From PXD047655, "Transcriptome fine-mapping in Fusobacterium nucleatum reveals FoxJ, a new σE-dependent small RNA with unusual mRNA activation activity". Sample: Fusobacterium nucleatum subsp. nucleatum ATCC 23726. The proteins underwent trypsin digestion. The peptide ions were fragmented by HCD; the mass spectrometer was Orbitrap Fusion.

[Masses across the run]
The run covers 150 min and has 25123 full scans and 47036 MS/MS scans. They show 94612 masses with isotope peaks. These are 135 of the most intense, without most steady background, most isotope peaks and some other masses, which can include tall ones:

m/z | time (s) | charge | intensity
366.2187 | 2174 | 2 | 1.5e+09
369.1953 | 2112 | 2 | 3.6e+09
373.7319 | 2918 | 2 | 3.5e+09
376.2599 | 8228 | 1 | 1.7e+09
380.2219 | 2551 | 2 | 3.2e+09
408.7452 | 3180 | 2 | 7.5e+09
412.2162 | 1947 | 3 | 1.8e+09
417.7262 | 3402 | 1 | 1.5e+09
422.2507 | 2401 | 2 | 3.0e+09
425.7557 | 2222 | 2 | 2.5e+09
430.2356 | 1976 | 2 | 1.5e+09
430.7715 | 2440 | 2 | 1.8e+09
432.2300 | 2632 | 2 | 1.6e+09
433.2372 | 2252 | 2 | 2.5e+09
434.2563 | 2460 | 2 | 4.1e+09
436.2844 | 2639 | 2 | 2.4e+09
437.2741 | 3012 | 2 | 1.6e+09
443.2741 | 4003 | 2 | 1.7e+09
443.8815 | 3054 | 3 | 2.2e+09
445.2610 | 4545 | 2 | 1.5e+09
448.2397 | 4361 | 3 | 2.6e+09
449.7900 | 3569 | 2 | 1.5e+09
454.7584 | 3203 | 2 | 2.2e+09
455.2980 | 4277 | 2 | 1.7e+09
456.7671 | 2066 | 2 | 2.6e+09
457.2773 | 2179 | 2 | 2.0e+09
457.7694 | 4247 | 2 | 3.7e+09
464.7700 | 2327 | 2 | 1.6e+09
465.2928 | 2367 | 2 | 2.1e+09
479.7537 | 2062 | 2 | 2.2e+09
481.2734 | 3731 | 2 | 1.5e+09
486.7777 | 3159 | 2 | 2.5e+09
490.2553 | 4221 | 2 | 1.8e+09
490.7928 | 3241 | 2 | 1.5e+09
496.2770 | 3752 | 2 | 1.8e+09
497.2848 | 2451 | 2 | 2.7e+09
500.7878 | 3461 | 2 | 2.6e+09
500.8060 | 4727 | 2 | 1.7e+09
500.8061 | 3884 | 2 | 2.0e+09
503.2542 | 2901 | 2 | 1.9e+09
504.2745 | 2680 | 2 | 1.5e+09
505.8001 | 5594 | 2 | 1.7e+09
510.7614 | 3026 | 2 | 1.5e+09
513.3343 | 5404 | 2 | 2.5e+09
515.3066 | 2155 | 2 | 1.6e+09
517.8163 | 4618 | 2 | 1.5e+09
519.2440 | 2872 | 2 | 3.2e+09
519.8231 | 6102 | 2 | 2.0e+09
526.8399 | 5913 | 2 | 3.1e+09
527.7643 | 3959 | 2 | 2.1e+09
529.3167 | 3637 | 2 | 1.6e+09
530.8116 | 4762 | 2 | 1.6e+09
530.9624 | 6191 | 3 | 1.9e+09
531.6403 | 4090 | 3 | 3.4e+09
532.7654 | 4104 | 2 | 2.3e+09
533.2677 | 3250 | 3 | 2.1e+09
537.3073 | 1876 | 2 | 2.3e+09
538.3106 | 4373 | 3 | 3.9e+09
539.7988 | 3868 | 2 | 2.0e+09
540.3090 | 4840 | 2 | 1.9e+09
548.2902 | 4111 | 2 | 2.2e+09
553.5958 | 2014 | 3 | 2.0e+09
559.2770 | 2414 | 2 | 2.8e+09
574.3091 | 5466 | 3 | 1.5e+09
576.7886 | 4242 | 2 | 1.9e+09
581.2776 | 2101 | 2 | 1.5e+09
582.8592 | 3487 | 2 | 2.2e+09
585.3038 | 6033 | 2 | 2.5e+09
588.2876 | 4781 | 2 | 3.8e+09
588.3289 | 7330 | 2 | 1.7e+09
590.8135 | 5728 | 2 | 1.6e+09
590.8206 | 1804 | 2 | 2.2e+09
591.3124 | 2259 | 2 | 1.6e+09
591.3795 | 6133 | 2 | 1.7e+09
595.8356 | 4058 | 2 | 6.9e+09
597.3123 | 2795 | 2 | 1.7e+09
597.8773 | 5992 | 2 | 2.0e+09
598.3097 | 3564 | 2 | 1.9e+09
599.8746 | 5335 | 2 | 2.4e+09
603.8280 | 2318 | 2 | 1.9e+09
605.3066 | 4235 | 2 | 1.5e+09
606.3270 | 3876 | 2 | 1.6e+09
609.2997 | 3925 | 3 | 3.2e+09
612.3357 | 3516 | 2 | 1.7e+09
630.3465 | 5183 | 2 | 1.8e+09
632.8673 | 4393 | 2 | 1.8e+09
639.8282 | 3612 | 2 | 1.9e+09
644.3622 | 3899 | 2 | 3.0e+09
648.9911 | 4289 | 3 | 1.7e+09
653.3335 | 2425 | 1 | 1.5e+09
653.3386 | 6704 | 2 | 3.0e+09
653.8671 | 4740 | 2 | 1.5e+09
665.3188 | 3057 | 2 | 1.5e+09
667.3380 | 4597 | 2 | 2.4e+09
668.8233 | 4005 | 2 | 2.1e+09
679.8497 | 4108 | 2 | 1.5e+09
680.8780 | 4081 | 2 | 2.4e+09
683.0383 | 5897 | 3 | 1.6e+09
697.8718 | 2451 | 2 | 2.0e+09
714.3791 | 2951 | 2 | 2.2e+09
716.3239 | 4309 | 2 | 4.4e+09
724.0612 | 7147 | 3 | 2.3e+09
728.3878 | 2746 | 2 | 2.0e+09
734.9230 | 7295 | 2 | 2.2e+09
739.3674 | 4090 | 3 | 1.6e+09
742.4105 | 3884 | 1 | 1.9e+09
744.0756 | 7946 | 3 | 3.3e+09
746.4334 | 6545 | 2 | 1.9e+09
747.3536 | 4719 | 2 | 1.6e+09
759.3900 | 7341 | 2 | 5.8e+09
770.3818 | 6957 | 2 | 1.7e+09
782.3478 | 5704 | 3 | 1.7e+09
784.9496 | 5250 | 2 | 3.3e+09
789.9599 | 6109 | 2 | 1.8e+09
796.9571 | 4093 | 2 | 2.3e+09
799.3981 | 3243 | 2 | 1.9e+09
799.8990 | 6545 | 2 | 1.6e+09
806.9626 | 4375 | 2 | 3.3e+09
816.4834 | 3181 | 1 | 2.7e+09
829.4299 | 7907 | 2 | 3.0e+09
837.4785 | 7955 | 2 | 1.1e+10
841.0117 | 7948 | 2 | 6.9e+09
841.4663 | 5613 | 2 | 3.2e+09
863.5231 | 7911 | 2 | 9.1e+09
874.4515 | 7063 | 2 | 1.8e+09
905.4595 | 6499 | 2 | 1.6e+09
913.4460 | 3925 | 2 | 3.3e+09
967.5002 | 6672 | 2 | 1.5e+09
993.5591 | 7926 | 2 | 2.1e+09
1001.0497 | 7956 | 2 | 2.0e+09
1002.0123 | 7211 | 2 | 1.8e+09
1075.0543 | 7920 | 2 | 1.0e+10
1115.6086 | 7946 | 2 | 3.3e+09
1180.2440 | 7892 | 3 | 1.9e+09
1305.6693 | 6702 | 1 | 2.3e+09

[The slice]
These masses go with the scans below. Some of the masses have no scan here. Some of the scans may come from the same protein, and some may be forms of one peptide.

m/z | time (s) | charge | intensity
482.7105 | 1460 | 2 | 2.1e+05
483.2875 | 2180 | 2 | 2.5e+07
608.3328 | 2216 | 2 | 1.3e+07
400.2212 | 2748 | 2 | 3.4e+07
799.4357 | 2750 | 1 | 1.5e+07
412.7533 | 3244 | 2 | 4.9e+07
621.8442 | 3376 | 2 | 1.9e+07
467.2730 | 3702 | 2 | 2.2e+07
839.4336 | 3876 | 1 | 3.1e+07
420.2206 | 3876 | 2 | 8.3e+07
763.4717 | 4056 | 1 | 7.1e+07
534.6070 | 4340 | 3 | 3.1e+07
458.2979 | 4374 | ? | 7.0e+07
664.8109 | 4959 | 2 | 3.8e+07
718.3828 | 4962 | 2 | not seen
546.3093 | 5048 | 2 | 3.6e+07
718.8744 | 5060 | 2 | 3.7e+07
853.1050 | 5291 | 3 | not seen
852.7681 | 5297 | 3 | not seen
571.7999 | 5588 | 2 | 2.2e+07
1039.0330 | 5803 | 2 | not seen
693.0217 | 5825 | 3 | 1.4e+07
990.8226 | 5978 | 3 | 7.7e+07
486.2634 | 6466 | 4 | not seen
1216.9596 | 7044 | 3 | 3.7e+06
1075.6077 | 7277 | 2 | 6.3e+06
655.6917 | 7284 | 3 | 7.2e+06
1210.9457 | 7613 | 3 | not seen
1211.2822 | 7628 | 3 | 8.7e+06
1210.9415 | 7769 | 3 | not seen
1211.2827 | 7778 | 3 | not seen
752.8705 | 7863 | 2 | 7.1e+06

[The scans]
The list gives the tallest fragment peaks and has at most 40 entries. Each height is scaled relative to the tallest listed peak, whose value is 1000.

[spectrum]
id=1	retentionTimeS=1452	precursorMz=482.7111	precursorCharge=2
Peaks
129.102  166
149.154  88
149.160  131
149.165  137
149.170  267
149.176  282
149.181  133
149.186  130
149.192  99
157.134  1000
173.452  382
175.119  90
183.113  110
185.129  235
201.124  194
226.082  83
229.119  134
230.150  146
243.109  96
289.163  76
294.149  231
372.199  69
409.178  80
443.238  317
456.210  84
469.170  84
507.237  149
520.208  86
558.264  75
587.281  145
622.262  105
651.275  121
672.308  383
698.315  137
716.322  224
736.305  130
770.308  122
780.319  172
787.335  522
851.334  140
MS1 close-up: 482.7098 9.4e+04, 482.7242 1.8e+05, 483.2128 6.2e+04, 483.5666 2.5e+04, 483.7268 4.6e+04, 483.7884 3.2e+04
Matches:
1. IDNDAM(ox)NR (0.90)
Source protein: Protein translocase subunit SecD (secD, D5RBP1)
What each peak is:
175.119: y1
201.124: a2
229.119: b2
289.163: y2
372.199: y3-CH4SO
443.238: y4-CH4SO
507.237: y4
558.264: y5-CH4SO
622.262: y5
672.308: y6-CH4SO
736.305: y6
787.335: y7-CH4SO
851.334: y7

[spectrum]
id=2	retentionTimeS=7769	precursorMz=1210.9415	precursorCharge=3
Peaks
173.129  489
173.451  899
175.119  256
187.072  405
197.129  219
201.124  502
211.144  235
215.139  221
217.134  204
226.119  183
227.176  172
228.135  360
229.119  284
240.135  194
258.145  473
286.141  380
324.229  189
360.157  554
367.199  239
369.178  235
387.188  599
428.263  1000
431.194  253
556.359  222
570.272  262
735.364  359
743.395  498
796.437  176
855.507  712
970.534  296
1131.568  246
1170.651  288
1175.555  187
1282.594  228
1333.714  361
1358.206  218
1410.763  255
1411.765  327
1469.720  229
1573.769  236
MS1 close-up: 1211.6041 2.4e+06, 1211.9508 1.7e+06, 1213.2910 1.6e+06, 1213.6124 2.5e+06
Matches:
1. SIGEVPFDAPC(cam)GAALLLMNNNIYSIN(deam)GEIKPGVR (0.90)
Source protein: Cyclically-permuted mutarotase family protein (HMPREF0397_0509, D5RBC4)
What each peak is:
173.129: a2
175.119: y1
187.072: int. GE
197.129: int. VP
201.124: b2
227.176: int. LL
228.135: int. NI
229.119: int. EV
240.135: b3-H2O
258.145: b3
286.141: int. GEV
360.157: int. PFD
369.178: b4-H2O
387.188: b4
428.263: y4
431.194: int. PFDA
556.359: y5
570.272: int. PC(cam)GAAL
855.507: y8
970.534: y9
1170.651: y11
1333.714: y12
1358.206: y25²⁺

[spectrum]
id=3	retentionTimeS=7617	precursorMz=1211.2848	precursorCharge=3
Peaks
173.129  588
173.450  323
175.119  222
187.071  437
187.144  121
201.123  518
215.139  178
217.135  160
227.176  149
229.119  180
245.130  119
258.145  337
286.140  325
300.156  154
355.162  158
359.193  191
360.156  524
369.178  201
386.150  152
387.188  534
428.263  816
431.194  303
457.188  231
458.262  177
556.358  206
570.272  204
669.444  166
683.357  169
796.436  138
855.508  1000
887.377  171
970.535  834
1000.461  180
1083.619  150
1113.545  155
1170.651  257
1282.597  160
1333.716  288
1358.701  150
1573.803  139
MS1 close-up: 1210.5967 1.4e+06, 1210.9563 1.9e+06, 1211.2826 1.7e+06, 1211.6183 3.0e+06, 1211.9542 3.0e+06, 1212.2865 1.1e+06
Matches:
1. SIGEVPFDAPC(cam)GAALLLM(ox)NNNVYSINGEIKPGVR (0.90)
Source protein: a variant or close relative of Cyclically-permuted mutarotase family protein (HMPREF0397_0509, D5RBC4)
What each peak is:
173.129: a2
175.119: y1
187.071: int. GE
201.123: b2
217.135: int. PF-CO
227.176: int. LL
229.119: int. EV
245.130: int. PF
258.145: b3
286.140: int. GEV
300.156: int. IGE
359.193: a4
360.156: int. PFD
369.178: b4-H2O
386.150: int. APC(cam)G
387.188: b4
428.263: y4
431.194: int. PFDA
457.188: int. PC(cam)GAA
556.358: y5
570.272: int. PC(cam)GAAL
669.444: y6
855.508: y8
1358.701: y25²⁺
1573.803: y29²⁺

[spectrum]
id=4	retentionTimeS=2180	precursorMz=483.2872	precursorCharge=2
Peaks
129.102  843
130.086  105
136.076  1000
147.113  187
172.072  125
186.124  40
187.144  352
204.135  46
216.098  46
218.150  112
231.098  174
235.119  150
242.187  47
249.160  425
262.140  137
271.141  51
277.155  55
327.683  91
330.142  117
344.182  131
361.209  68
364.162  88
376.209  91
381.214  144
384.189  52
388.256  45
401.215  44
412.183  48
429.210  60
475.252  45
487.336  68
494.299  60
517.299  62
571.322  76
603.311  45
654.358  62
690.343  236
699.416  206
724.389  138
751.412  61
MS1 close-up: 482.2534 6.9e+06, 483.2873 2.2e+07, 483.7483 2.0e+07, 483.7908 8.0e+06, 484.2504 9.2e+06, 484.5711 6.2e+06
Matches:
1. LKTEIYAK (0.99)
Source protein: Cyclically-permuted mutarotase family protein (HMPREF0397_0509, D5RBC4)
What each peak is:
129.102: y1-H2O
130.086: y1-NH3
136.076: imm. Y
147.113: y1
218.150: y2
242.187: b2
344.182: int. TEI
381.214: y3
494.299: y4
724.389: y6
Apparently also in the isolation window: YLSGANVDK (2+), giving y2 262.140, b2 277.155, y3 361.209, y4 475.252, y6 603.311, y7 690.343

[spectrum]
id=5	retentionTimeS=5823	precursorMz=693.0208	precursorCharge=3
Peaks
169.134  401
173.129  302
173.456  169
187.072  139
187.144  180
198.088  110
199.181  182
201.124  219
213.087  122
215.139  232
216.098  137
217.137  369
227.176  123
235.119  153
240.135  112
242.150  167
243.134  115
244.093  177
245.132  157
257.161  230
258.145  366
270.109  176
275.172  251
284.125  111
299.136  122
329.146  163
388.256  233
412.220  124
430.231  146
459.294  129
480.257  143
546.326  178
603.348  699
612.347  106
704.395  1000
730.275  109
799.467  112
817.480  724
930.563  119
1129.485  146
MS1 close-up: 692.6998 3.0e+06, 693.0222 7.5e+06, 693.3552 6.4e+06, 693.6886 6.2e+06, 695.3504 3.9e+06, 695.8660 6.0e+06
Matches:
1. LMNEDGSLGETLLTGSALQK (0.90)
Source protein: Protein translocase subunit SecD (secD, D5RBP1)
What each peak is:
173.129: int. SL-CO
187.072: int. GE
187.144: int. TL-CO
198.088: int. GSA-H2O
199.181: int. LL-CO
201.124: int. SL
215.139: int. TL
216.098: int. GSA
217.137: a2
227.176: int. LL
242.150: int. LQ
244.093: int. NE
245.132: b2
257.161: y2-H2O
258.145: y2-NH3
275.172: y2
388.256: y3
459.294: y4
546.326: y5
603.348: y6
704.395: y7
730.275: b7-NH3
799.467: y8-H2O
817.480: y8
930.563: y9
1129.485: b11-H2O

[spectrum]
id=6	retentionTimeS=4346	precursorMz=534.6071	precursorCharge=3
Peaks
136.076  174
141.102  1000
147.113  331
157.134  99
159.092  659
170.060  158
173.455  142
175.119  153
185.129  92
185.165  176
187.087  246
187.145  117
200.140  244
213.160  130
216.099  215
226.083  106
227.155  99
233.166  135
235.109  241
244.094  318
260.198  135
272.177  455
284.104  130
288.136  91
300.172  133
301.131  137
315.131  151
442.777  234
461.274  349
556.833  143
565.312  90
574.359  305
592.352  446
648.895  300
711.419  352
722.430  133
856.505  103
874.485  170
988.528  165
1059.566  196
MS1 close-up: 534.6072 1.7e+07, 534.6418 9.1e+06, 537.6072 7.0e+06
Matches:
1. LWNEANYHLSNLK (0.99)
Source protein: Cyclically-permuted mutarotase family protein (HMPREF0397_0509, D5RBC4)
What each peak is:
136.076: imm. Y
147.113: y1
159.092: imm. W
260.198: y2
272.177: a2
300.172: b2
315.131: int. NEA
461.274: y4
574.359: y5
711.419: y6
874.485: y7
988.528: y8
1059.566: y9

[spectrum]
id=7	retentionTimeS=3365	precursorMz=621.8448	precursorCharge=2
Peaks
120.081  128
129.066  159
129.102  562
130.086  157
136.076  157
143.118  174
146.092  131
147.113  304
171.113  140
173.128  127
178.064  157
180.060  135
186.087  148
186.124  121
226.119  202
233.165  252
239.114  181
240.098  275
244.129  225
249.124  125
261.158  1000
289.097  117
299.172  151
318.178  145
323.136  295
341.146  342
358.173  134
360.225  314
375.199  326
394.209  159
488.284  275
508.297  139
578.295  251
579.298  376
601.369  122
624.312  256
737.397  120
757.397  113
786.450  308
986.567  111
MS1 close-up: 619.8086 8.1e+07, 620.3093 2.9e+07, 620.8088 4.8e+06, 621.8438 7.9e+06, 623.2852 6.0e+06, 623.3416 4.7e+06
Matches:
1. QQTVGQILNNK (0.99)
Source protein: Cyclically-permuted mutarotase family protein (HMPREF0397_0509, D5RBC4)
What each peak is:
129.102: y1-H2O
130.086: y1-NH3
147.113: y1
186.087: int. GQ
239.114: b2-H2O
240.098: b2-NH3
244.129: y2-NH3
261.158: y2
299.172: int. GQI
341.146: b3-NH3
358.173: b3
375.199: y3
488.284: y4
601.369: y5
624.312: b6-H2O
737.397: b7-H2O
786.450: y7
986.567: y9

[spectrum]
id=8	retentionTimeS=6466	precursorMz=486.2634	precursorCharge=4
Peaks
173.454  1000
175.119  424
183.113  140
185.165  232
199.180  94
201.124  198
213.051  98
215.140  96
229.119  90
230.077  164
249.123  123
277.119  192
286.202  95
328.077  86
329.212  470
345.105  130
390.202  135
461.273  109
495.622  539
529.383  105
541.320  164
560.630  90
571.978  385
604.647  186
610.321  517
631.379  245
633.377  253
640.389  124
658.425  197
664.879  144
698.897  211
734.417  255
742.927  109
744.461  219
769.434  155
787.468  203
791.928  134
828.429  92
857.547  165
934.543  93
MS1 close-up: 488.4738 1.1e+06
Matches:
1. IDNDAMNRLIEVLNRR (0.90)
Source protein: Protein translocase subunit SecD (secD, D5RBP1)
What each peak is:
175.119: y1
201.124: a2
229.119: b2
230.077: int. DN
329.212: y5²⁺
345.105: int. DND
495.622: y12³⁺
541.320: y4-NH3
571.978: y14³⁺
610.321: y15³⁺
633.377: y10-NH3²⁺
640.389: y5-NH3
698.897: y11-NH3²⁺
734.417: y12-NH3²⁺
742.927: y12²⁺
769.434: y6-NH3
791.928: y13-NH3²⁺

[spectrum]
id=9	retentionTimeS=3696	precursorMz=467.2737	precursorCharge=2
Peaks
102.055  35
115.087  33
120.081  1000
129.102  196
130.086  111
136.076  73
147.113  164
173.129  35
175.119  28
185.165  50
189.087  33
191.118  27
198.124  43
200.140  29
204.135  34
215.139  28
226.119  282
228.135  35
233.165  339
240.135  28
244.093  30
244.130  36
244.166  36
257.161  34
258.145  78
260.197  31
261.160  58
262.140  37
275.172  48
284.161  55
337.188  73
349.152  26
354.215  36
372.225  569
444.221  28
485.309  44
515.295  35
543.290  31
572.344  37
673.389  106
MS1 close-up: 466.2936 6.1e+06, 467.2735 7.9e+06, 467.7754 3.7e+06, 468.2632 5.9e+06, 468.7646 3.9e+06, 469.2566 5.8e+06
Matches:
1. FLTSLPQK (0.99)
Source protein: Putative metallophosphoesterase (HMPREF0397_1878, D5RF93)
What each peak is:
120.081: imm. F
129.102: y1-H2O
130.086: y1-NH3
147.113: y1
189.087: int. TS
198.124: int. PQ-CO
215.139: int. LT
226.119: int. PQ
233.165: a2
257.161: y2-H2O
258.145: y2-NH3
261.160: b2
275.172: y2
354.215: y3-H2O
372.225: y3
485.309: y4
572.344: y5
673.389: y6

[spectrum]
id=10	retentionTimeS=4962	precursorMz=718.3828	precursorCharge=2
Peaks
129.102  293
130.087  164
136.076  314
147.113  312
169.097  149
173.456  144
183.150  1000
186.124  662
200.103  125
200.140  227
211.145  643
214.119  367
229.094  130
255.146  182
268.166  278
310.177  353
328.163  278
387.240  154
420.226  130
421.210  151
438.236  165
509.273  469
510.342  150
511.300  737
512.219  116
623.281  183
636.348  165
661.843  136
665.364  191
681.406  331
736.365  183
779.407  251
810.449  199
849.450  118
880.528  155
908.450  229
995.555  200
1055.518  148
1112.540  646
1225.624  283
Matches:
1. LPLGFENGVAQYK (0.99)
Source protein: Cyclically-permuted mutarotase family protein (HMPREF0397_0509, D5RBC4)
What each peak is:
129.102: y1-H2O
130.087: y1-NH3
136.076: imm. Y
147.113: y1
183.150: a2
200.103: int. AQ
211.145: b2
268.166: int. PLG
310.177: y2
420.226: y3-H2O
421.210: y3-NH3
438.236: y3
509.273: y4
661.843: y12²⁺
665.364: y6
779.407: y7
908.450: y8
1055.518: y9
1112.540: y10
1225.624: y11
Apparently also in the isolation window: NVNIDGVDVHILK (2+), giving b2 214.119, b3 328.163, y4 510.342, y8 880.528, y9 995.555

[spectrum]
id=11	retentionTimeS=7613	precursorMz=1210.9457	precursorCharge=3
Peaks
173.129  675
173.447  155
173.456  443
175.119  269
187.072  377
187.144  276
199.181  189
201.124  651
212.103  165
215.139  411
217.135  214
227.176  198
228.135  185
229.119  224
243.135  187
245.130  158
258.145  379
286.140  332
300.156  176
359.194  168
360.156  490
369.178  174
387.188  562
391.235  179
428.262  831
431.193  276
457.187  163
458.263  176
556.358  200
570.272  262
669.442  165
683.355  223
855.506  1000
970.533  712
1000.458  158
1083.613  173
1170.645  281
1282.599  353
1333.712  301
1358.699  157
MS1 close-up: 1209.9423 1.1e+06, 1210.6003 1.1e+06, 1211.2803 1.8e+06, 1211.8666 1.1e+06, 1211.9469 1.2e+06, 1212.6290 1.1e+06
Same precursor as scan 2, but 3 min earlier. The peaks in common include that scan's b4, y1, y4, y5, y8, y9, y11 and y12.
Matches:
1. SIGEVPFDAPC(cam)GAALLLMNNNIYSIN(deam)GEIKPGVR (0.90)
Source protein: Cyclically-permuted mutarotase family protein (HMPREF0397_0509, D5RBC4)
What each peak is:
173.129: a2
175.119: y1
187.072: int. GE
199.181: int. LL-CO
201.124: b2
215.139: int. EI-CO
217.135: int. PF-CO
227.176: int. LL
228.135: int. NI
229.119: int. EV
243.135: int. EI
245.130: int. PF
258.145: b3
286.140: int. GEV
300.156: int. IGE
359.194: a4
360.156: int. PFD
369.178: b4-H2O
387.188: b4
391.235: y7-NH3²⁺
428.262: y4
431.193: int. PFDA
457.187: int. PC(cam)GAA
556.358: y5
570.272: int. PC(cam)GAAL
669.442: y6
855.506: y8
970.533: y9
1083.613: y10
1170.645: y11
1333.712: y12

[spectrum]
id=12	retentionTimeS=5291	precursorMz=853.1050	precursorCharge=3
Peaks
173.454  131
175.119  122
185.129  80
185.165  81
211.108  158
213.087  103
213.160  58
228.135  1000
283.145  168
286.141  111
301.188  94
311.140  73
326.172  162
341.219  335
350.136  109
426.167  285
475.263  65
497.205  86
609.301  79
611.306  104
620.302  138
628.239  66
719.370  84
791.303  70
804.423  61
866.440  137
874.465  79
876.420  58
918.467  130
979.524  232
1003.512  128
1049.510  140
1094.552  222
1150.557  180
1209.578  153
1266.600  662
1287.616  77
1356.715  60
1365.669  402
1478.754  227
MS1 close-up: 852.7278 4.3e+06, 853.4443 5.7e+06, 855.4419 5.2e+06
Matches:
1. LAETGHLVFSTLHTMNTVESVNR via the M+1 peak (0.90)
Source protein: Twitching motility protein (pilT, D5RF97)
What each peak is:
175.119: y1
185.129: b2
475.263: y4
609.301: b6
804.423: y7
918.467: y8
1049.510: y9
1150.557: y10
1287.616: y11

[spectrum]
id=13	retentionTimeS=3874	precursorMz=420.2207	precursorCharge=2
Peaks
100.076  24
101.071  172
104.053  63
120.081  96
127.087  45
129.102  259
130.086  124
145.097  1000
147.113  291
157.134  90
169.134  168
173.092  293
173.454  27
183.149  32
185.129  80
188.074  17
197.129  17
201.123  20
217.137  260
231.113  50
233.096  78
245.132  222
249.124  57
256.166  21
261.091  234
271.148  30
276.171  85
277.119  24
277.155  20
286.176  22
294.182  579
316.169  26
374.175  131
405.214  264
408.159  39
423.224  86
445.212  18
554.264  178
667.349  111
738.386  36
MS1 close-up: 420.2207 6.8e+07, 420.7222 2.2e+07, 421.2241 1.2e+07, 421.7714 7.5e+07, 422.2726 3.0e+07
Matches:
1. TALMEFK (0.99)
Source protein: Protein translocase subunit SecD (secD, D5RBP1)
What each peak is:
104.053: imm. M
120.081: imm. F
129.102: y1-H2O
130.086: y1-NH3
145.097: a2
147.113: y1
157.134: int. AL-CO
173.092: b2
185.129: int. AL
217.137: int. LM-CO
233.096: int. ME-CO
245.132: int. LM
249.124: int. EF-CO
261.091: int. ME
276.171: y2-H2O
277.119: int. EF
277.155: y2-NH3
286.176: b3
294.182: y2
316.169: int. ALM
374.175: int. LME
405.214: y3-H2O
408.159: int. MEF
423.224: y3
445.212: int. ALME
554.264: y4
667.349: y5
738.386: y6

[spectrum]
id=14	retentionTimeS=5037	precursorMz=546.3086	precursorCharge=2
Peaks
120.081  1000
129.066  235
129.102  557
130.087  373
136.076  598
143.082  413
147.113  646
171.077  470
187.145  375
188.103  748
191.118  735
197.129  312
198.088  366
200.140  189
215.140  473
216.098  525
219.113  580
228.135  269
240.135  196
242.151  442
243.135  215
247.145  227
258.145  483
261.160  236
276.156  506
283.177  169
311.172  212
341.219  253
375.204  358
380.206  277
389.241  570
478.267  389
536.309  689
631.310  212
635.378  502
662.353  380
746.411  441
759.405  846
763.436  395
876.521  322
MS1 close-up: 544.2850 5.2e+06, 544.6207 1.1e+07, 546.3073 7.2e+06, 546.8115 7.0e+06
Matches:
1. NTLQVFLEK (0.99)
Source protein: Putative metallophosphoesterase (HMPREF0397_1878, D5RF93)
What each peak is:
120.081: imm. F
129.102: y1-H2O
130.087: y1-NH3
147.113: y1
187.145: int. TL-CO
188.103: a2
197.129: int. TL-H2O
198.088: b2-H2O
200.140: int. QV-CO
215.140: int. TL
216.098: b2
228.135: int. QV
242.151: int. LQ
243.135: int. LE
247.145: int. VF
258.145: y2-H2O
261.160: int. FL
276.156: y2
311.172: b3-H2O
341.219: int. LQV
375.204: int. QVF
389.241: y3
536.309: y4
635.378: y5
746.411: y6-NH3
763.436: y6
876.521: y7

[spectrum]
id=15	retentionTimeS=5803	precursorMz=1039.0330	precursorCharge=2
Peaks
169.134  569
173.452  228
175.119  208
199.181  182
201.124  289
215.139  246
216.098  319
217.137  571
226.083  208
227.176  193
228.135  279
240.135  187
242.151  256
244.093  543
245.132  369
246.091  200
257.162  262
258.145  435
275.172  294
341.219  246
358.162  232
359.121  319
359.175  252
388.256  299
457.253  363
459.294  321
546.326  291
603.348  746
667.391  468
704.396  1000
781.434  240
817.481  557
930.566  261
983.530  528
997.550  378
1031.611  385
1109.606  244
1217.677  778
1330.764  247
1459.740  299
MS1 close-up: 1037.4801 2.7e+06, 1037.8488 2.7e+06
Same neutral mass as scan 5, at another charge and at about the same time. Recurring here: that scan's y2, y3, y4, y5, y6, y7, y8 and y9.
Matches:
1. LMNEDGSLGETLLTGSALQK (0.99)
Source protein: Protein translocase subunit SecD (secD, D5RBP1)
What each peak is:
199.181: int. LL-CO
201.124: int. SL
215.139: int. TL
216.098: int. GSA
217.137: a2
226.083: int. NE-H2O
227.176: int. LL
242.151: int. LQ
244.093: int. NE
245.132: b2
246.091: int. MN
257.162: y2-H2O
258.145: y2-NH3
275.172: y2
359.121: int. NED
359.175: b3
388.256: y3
459.294: y4
546.326: y5
603.348: y6
704.396: y7
817.481: y8
930.566: y9
1031.611: y10
1217.677: y12
1330.764: y13

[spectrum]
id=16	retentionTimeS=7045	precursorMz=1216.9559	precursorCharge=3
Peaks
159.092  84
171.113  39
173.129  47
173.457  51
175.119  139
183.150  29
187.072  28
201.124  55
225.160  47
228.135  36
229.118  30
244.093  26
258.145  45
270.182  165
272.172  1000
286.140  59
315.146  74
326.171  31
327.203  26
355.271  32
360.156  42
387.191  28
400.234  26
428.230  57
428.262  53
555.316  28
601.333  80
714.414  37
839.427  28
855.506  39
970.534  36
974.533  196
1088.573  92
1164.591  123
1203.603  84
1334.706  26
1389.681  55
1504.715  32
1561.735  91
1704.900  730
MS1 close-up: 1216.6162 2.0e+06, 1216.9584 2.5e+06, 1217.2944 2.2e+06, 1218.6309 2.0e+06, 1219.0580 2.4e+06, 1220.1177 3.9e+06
Matches:
1. SIGEVPFDAPC(cam)GAALLLM(ox)NNNIYSIN(deam)GEIKPGVR via the M+2 peak (0.45)
2. SIGEVPFDAPC(cam)GAALLLM(ox)NNNIYSINGEIKPGVR via the M+3 peak (0.15)
Source protein: Cyclically-permuted mutarotase family protein (HMPREF0397_0509, D5RBC4), if the peptide is right
What each peak is (first sequence):
173.129: a2
175.119: y1
201.124: b2
258.145: b3
387.191: b4
428.262: y4
855.506: y8
970.534: y9

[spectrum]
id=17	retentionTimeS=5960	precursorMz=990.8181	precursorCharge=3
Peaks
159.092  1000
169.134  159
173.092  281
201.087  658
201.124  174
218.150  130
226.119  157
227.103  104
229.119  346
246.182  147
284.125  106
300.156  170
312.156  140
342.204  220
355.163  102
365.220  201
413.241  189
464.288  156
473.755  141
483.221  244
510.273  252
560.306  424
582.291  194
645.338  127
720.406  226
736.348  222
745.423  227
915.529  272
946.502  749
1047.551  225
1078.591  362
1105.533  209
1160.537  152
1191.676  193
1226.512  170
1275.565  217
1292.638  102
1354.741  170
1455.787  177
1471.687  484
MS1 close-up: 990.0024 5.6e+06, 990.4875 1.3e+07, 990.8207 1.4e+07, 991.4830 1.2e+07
Matches:
1. AEVSYDNLGRPQISFNMTPEGAQVFAK via the M+1 peak (0.55)
2. AEVSYDNLGRPQISFN(deam)MTPEGAQVFAK (0.25)
Source protein: Protein translocase subunit SecD (secD, D5RBP1), if the peptide is right
What each peak is (first sequence):
173.092: a2
201.087: b2
201.124: y2-NH3
218.150: y2
284.125: int. PEG
300.156: b3
355.163: int. PEGA
365.220: y3
464.288: y4
473.755: y9²⁺
483.221: int. PEGAQ
582.291: int. PEGAQV
720.406: y7
946.502: y9
1047.551: y10
1105.533: b10
1292.638: y12

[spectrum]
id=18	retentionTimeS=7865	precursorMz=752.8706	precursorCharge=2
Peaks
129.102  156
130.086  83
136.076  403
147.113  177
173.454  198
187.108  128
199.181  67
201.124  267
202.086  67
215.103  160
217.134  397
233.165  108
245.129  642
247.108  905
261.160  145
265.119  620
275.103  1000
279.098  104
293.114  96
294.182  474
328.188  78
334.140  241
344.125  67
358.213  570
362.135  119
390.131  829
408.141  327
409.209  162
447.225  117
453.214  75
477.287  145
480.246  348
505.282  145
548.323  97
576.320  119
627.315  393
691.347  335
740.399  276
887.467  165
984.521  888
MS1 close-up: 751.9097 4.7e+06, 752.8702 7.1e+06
Matches:
1. EYDIPFLFADFK (0.99)
Source protein: Epoxyqueuosine reductase QueH (queH, D5RFU8)
What each peak is:
129.102: y1-H2O
130.086: y1-NH3
136.076: imm. Y
147.113: y1
217.134: int. PF-CO
233.165: int. FL-CO
245.129: int. PF
261.160: int. FL
265.119: a2
275.103: b2-H2O
279.098: int. YD
293.114: b2
294.182: y2
334.140: int. FAD
358.213: int. IPF
390.131: b3-H2O
408.141: b3
409.209: y3
447.225: int. LFAD
480.246: y4
505.282: int. PFLF
576.320: int. PFLFA
627.315: y5
691.347: int. PFLFAD
740.399: y6
887.467: y7
984.521: y8

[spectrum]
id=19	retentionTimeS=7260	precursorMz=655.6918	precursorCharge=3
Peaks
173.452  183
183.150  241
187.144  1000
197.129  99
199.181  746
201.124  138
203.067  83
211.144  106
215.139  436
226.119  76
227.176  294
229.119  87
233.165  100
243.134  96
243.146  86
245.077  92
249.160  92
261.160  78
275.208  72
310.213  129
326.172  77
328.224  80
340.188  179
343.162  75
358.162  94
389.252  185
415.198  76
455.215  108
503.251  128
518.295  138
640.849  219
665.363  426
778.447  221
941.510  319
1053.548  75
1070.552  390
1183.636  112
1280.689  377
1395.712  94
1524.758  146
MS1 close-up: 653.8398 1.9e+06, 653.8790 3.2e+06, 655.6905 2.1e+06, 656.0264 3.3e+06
Matches:
1. ILTIEDPIEYIFENKK (0.99)
Source protein: Twitching motility protein (pilT, D5RF97)
What each peak is:
183.150: int. PI-CO
187.144: int. LT-CO
197.129: int. LT-H2O
199.181: a2
211.144: int. PI
215.139: int. LT
227.176: b2
233.165: int. IF-CO
243.134: int. IE
243.146: int. NK
245.077: int. ED
261.160: int. IF
275.208: y2
310.213: b3-H2O
326.172: int. DPI
328.224: b3
340.188: int. PIE
358.162: int. IED
389.252: y3
455.215: int. IEDP
503.251: int. PIEY
518.295: y4
640.849: y10²⁺
665.363: y5
778.447: y6
941.510: y7
1070.552: y8
1183.636: y9
1280.689: y10
1395.712: y11
1524.758: y12

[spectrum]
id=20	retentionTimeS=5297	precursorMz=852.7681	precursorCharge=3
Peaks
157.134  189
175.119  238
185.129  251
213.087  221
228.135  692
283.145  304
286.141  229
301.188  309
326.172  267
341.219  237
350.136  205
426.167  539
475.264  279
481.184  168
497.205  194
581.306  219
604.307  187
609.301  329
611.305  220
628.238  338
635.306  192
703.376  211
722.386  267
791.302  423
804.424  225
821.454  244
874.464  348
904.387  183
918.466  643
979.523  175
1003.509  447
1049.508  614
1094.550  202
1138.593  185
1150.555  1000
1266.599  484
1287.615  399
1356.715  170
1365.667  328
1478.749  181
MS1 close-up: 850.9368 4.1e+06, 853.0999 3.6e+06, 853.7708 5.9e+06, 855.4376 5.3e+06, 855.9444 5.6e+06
Matches:
1. LAETGHLVFSTLHTMNTVESVNR (0.99)
Source protein: Twitching motility protein (pilT, D5RF97)
What each peak is:
157.134: a2
175.119: y1
185.129: b2
475.264: y4
581.306: a6
604.307: y5
609.301: b6
635.306: y11-H2O²⁺
703.376: y6
722.386: b7
804.424: y7
821.454: b8
918.466: y8
1049.508: y9
1138.593: b11-H2O
1150.555: y10
1287.615: y11
Apparently also in the isolation window: VQIVGDDLFVTNTER (2+), giving b2 228.135, b3 341.219, y8 979.523, y9 1094.550, y11 1266.599, y12 1365.667, y13 1478.749

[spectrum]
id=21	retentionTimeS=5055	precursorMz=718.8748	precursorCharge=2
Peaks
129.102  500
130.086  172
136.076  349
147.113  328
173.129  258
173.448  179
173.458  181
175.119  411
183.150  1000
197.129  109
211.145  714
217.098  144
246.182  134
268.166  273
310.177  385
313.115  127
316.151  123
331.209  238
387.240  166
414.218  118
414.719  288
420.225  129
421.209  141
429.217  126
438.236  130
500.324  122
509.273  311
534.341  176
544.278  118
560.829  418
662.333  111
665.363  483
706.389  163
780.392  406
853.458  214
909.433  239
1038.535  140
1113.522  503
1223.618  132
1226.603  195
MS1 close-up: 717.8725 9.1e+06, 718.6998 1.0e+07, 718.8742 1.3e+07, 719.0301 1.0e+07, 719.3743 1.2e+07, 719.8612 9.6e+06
Compared with scan 10, this peptide measures about 0.98 Da heavier. The peaks in common include scan 10's b2, y1, y2, y3, y4 and y6. Shifted by that mass, divided by the ion's charge: scan 10's y7 to 780.392, y8 to 909.433, y10 to 1113.522, y11 to 1226.603, y12²⁺ to 662.333.
Matches:
1. LPLGFEN(deam)GVAQYK (0.99)
Source protein: Cyclically-permuted mutarotase family protein (HMPREF0397_0509, D5RBC4)
What each peak is:
129.102: y1-H2O
130.086: y1-NH3
136.076: imm. Y
147.113: y1
183.150: a2
211.145: b2
268.166: int. PLG
310.177: y2
420.225: y3-H2O
421.209: y3-NH3
438.236: y3
509.273: y4
544.278: int. PLGFE
662.333: y12²⁺
665.363: y6
780.392: y7
909.433: y8
1113.522: y10
1226.603: y11

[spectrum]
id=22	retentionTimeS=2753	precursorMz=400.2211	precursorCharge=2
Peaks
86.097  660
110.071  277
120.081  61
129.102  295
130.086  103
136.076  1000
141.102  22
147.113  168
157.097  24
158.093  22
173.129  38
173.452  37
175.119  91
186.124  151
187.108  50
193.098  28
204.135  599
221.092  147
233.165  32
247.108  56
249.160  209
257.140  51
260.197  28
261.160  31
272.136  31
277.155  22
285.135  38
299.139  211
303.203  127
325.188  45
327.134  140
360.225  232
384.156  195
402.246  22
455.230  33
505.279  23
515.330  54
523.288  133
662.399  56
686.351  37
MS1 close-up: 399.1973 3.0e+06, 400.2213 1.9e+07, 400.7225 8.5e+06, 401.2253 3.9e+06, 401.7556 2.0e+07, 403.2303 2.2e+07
Matches:
1. IYYGVGK (0.99)
Source protein: Cyclically-permuted mutarotase family protein (HMPREF0397_0509, D5RBC4)
What each peak is:
86.097: imm. L/I
129.102: y1-H2O
130.086: y1-NH3
136.076: imm. Y
147.113: y1
157.097: int. GV
186.124: y2-H2O
187.108: y2-NH3
193.098: int. YG-CO
204.135: y2
221.092: int. YG
249.160: a2
277.155: b2
299.139: int. YY-CO
303.203: y3
327.134: int. YY
360.225: y4
384.156: int. YYG
523.288: y5
686.351: y6

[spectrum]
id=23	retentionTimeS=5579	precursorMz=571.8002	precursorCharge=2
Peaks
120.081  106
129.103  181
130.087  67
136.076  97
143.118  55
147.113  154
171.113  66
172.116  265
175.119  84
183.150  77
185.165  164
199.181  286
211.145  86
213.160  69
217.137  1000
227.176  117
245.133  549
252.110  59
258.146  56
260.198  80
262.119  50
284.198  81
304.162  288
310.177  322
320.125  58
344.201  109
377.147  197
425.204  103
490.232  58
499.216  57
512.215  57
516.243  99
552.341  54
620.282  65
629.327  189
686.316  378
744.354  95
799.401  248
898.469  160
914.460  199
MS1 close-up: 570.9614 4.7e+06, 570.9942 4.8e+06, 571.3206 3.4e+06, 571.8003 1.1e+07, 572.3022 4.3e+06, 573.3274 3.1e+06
Matches:
1. MLVIGGFDYK (0.99)
Source protein: Cyclically-permuted mutarotase family protein (HMPREF0397_0509, D5RBC4)
What each peak is:
120.081: imm. F
129.103: y1-H2O
130.087: y1-NH3
136.076: imm. Y
143.118: int. IG-CO
147.113: y1
171.113: int. IG
185.165: int. LV-CO
213.160: int. LV
217.137: a2
245.133: b2
262.119: int. GGF
310.177: y2
320.125: int. GFD
344.201: b3
377.147: int. GGFD
425.204: y3
686.316: y6
799.401: y7
898.469: y8
Apparently also in the isolation window: LLGLDLPDER (2+), giving y1 175.119, b2 227.176, b3 284.198, y2 304.162, y4 516.243, y5 629.327, y6 744.354, y8 914.460

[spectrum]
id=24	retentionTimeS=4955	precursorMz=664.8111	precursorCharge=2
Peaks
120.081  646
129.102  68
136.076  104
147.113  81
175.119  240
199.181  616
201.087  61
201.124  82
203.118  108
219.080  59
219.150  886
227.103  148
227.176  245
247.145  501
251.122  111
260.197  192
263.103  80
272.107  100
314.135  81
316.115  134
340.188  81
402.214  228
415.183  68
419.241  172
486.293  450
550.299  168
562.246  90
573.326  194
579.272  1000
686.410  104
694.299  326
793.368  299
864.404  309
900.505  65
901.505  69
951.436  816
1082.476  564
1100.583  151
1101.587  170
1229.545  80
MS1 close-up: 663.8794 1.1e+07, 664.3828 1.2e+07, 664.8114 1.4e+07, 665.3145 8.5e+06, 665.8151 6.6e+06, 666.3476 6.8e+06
Matches:
1. VFMSAVDC(cam)PFR (0.99)
Source protein: Putative metallophosphoesterase (HMPREF0397_1878, D5RF93)
What each peak is:
120.081: imm. F
175.119: y1
219.080: int. MS
219.150: a2
247.145: b2
402.214: y3-NH3
419.241: y3
562.246: y4-NH3
579.272: y4
694.299: y5
793.368: y6
864.404: y7
951.436: y8
1082.476: y9
1229.545: y10
Apparently also in the isolation window: IIAEDVLSPEIK (2+), giving y1 147.113, b2 227.176, y2 260.197, y4 486.293, y5 573.326, y6 686.410, y8 900.505, y10 1100.583

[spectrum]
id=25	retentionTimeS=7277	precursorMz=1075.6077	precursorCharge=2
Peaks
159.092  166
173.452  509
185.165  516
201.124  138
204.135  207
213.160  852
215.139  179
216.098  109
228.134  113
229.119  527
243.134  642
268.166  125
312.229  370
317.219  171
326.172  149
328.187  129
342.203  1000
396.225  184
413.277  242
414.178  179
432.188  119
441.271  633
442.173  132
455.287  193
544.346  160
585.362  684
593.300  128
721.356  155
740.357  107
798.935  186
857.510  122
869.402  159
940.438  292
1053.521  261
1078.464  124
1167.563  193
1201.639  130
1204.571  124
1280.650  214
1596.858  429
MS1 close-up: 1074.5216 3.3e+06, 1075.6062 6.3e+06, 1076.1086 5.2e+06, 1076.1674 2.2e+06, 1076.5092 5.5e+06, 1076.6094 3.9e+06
Matches:
1. VIVELPGLQNTEEAINLIGK (0.90)
Source protein: Protein translocase subunit SecD (secD, D5RBP1)
What each peak is:
185.165: a2
204.135: y2
213.160: b2
268.166: int. LPG
312.229: b3
317.219: y3
342.203: int. IVE
396.225: int. PGLQ
413.277: y4-NH3
441.271: b4
455.287: int. IVEL
544.346: y5
798.935: y15²⁺
857.510: y8
1201.639: y11
1596.858: y15

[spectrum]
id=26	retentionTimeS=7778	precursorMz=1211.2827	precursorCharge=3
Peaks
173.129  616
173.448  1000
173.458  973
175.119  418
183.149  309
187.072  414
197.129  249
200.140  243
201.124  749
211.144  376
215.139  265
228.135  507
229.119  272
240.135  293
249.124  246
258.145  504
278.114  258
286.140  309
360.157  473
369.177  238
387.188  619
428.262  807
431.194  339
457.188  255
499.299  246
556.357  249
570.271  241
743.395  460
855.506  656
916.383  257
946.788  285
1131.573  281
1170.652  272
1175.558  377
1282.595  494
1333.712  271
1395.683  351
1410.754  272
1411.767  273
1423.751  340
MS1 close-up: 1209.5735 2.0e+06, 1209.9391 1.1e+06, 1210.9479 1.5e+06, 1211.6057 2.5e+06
The same precursor as scan 3, but 3 min later. The peaks in common include scan 3's b2, b3, b4, y1, y4, y5 and y8.
Matches:
1. SIGEVPFDAPC(cam)GAALLLM(ox)NNNVYSINGEIKPGVR (0.60)
Source protein: a variant or close relative of Cyclically-permuted mutarotase family protein (HMPREF0397_0509, D5RBC4), if the peptide is right
What each peak is:
173.129: a2
175.119: y1
201.124: b2
240.135: b3-H2O
258.145: b3
286.140: int. GEV
360.157: int. PFD
369.177: b4-H2O
387.188: b4
428.262: y4
431.194: int. PFDA
457.188: int. PC(cam)GAA
556.357: y5
570.271: int. PC(cam)GAAL
855.506: y8

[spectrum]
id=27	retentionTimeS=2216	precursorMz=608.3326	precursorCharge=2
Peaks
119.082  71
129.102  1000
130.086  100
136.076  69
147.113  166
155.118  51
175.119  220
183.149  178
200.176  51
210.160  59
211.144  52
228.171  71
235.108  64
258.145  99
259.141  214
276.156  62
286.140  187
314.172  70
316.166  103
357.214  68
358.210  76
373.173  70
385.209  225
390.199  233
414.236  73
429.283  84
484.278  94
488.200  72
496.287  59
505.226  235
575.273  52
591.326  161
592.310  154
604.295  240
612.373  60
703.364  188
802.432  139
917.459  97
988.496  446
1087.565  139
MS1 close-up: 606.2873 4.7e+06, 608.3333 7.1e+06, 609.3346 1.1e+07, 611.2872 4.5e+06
Matches:
1. KVADVVVDNEK (0.99)
Source protein: Cyclically-permuted mutarotase family protein (HMPREF0397_0509, D5RBC4)
What each peak is:
129.102: y1-H2O
130.086: y1-NH3
147.113: y1
200.176: a2
210.160: b2-H2O
211.144: b2-NH3
228.171: b2
258.145: y2-H2O
276.156: y2
286.140: int. VAD
314.172: int. DVV
373.173: y3-NH3
385.209: int. VADV
390.199: y3
414.236: b4
488.200: y4-NH3
505.226: y4
604.295: y5
612.373: b6
703.364: y6
802.432: y7
917.459: y8
988.496: y9
1087.565: y10

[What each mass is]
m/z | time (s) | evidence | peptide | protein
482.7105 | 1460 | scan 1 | IDNDAM(ox)NR | secD
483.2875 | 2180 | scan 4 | LKTEIYAK | Cyclically-permuted mutarotase family protein (D5RBC4)
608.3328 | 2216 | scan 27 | KVADVVVDNEK | Cyclically-permuted mutarotase family protein (D5RBC4)
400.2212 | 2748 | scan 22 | IYYGVGK | Cyclically-permuted mutarotase family protein (D5RBC4)
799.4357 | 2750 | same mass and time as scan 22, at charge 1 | IYYGVGK | Cyclically-permuted mutarotase family protein (D5RBC4)
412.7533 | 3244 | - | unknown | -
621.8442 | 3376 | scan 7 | QQTVGQILNNK | Cyclically-permuted mutarotase family protein (D5RBC4)
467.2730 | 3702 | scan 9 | FLTSLPQK | Putative metallophosphoesterase (D5RF93)
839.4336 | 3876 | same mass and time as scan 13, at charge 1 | TALMEFK | secD
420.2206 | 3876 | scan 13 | TALMEFK | secD
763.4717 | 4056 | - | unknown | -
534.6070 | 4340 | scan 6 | LWNEANYHLSNLK | Cyclically-permuted mutarotase family protein (D5RBC4)
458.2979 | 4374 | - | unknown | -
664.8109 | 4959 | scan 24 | VFMSAVDC(cam)PFR | Putative metallophosphoesterase (D5RF93)
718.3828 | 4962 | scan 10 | LPLGFENGVAQYK | Cyclically-permuted mutarotase family protein (D5RBC4)
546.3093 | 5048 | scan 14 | NTLQVFLEK | Putative metallophosphoesterase (D5RF93)
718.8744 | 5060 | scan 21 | LPLGFEN(deam)GVAQYK | Cyclically-permuted mutarotase family protein (D5RBC4)
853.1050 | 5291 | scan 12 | LAETGHLVFSTLHTMNTVESVNR via the M+1 peak | pilT
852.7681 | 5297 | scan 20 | LAETGHLVFSTLHTMNTVESVNR | pilT
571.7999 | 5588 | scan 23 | MLVIGGFDYK | Cyclically-permuted mutarotase family protein (D5RBC4)
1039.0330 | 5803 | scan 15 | LMNEDGSLGETLLTGSALQK | secD
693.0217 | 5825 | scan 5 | LMNEDGSLGETLLTGSALQK | secD
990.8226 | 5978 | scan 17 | AEVSYDNLGRPQISFNMTPEGAQVFAK via the M+1 peak (uncertain) | secD, if the peptide is right
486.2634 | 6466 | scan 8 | IDNDAMNRLIEVLNRR | secD
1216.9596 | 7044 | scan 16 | SIGEVPFDAPC(cam)GAALLLM(ox)NNNIYSIN(deam)GEIKPGVR via the M+2 peak (only a guess) | Cyclically-permuted mutarotase family protein (D5RBC4), if the peptide is right
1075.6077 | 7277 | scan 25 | VIVELPGLQNTEEAINLIGK | secD
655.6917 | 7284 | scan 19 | ILTIEDPIEYIFENKK | pilT
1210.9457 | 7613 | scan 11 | SIGEVPFDAPC(cam)GAALLLMNNNIYSIN(deam)GEIKPGVR | Cyclically-permuted mutarotase family protein (D5RBC4)
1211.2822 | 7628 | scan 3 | SIGEVPFDAPC(cam)GAALLLM(ox)NNNVYSINGEIKPGVR | a variant or close relative of Cyclically-permuted mutarotase family protein (D5RBC4)
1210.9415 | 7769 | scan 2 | SIGEVPFDAPC(cam)GAALLLMNNNIYSIN(deam)GEIKPGVR | Cyclically-permuted mutarotase family protein (D5RBC4)
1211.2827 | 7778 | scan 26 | SIGEVPFDAPC(cam)GAALLLM(ox)NNNVYSINGEIKPGVR (uncertain) | a variant or close relative of Cyclically-permuted mutarotase family protein (D5RBC4), if the peptide is right
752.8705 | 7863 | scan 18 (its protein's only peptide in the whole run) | EYDIPFLFADFK | queH (rests on one peptide)

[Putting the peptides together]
- Scans 1, 5, 8, 13, 15 and 25: 5 peptides of Protein translocase subunit SecD (secD, D5RBP1). These scans cover residues 54-69 and 88-134 of its 411 residues. Scan 17 may belong here too.
- Scans 2, 3, 4, 6, 7, 10, 11, 21, 22, 23 and 27: 9 peptides of Cyclically-permuted mutarotase family protein (HMPREF0397_0509, D5RBC4) or of its close relatives. Scans 16 and 26 may belong here too.
- Scans 9, 14 and 24: 3 peptides of Putative metallophosphoesterase (HMPREF0397_1878, D5RF93). These scans cover residues 16-24, 118-128 and 216-223 of its 263 residues.
- Scans 12, 19 and 20: 2 peptides of Twitching motility protein (pilT, D5RF97). These scans cover residues 145-160 and 207-229 of its 316 residues.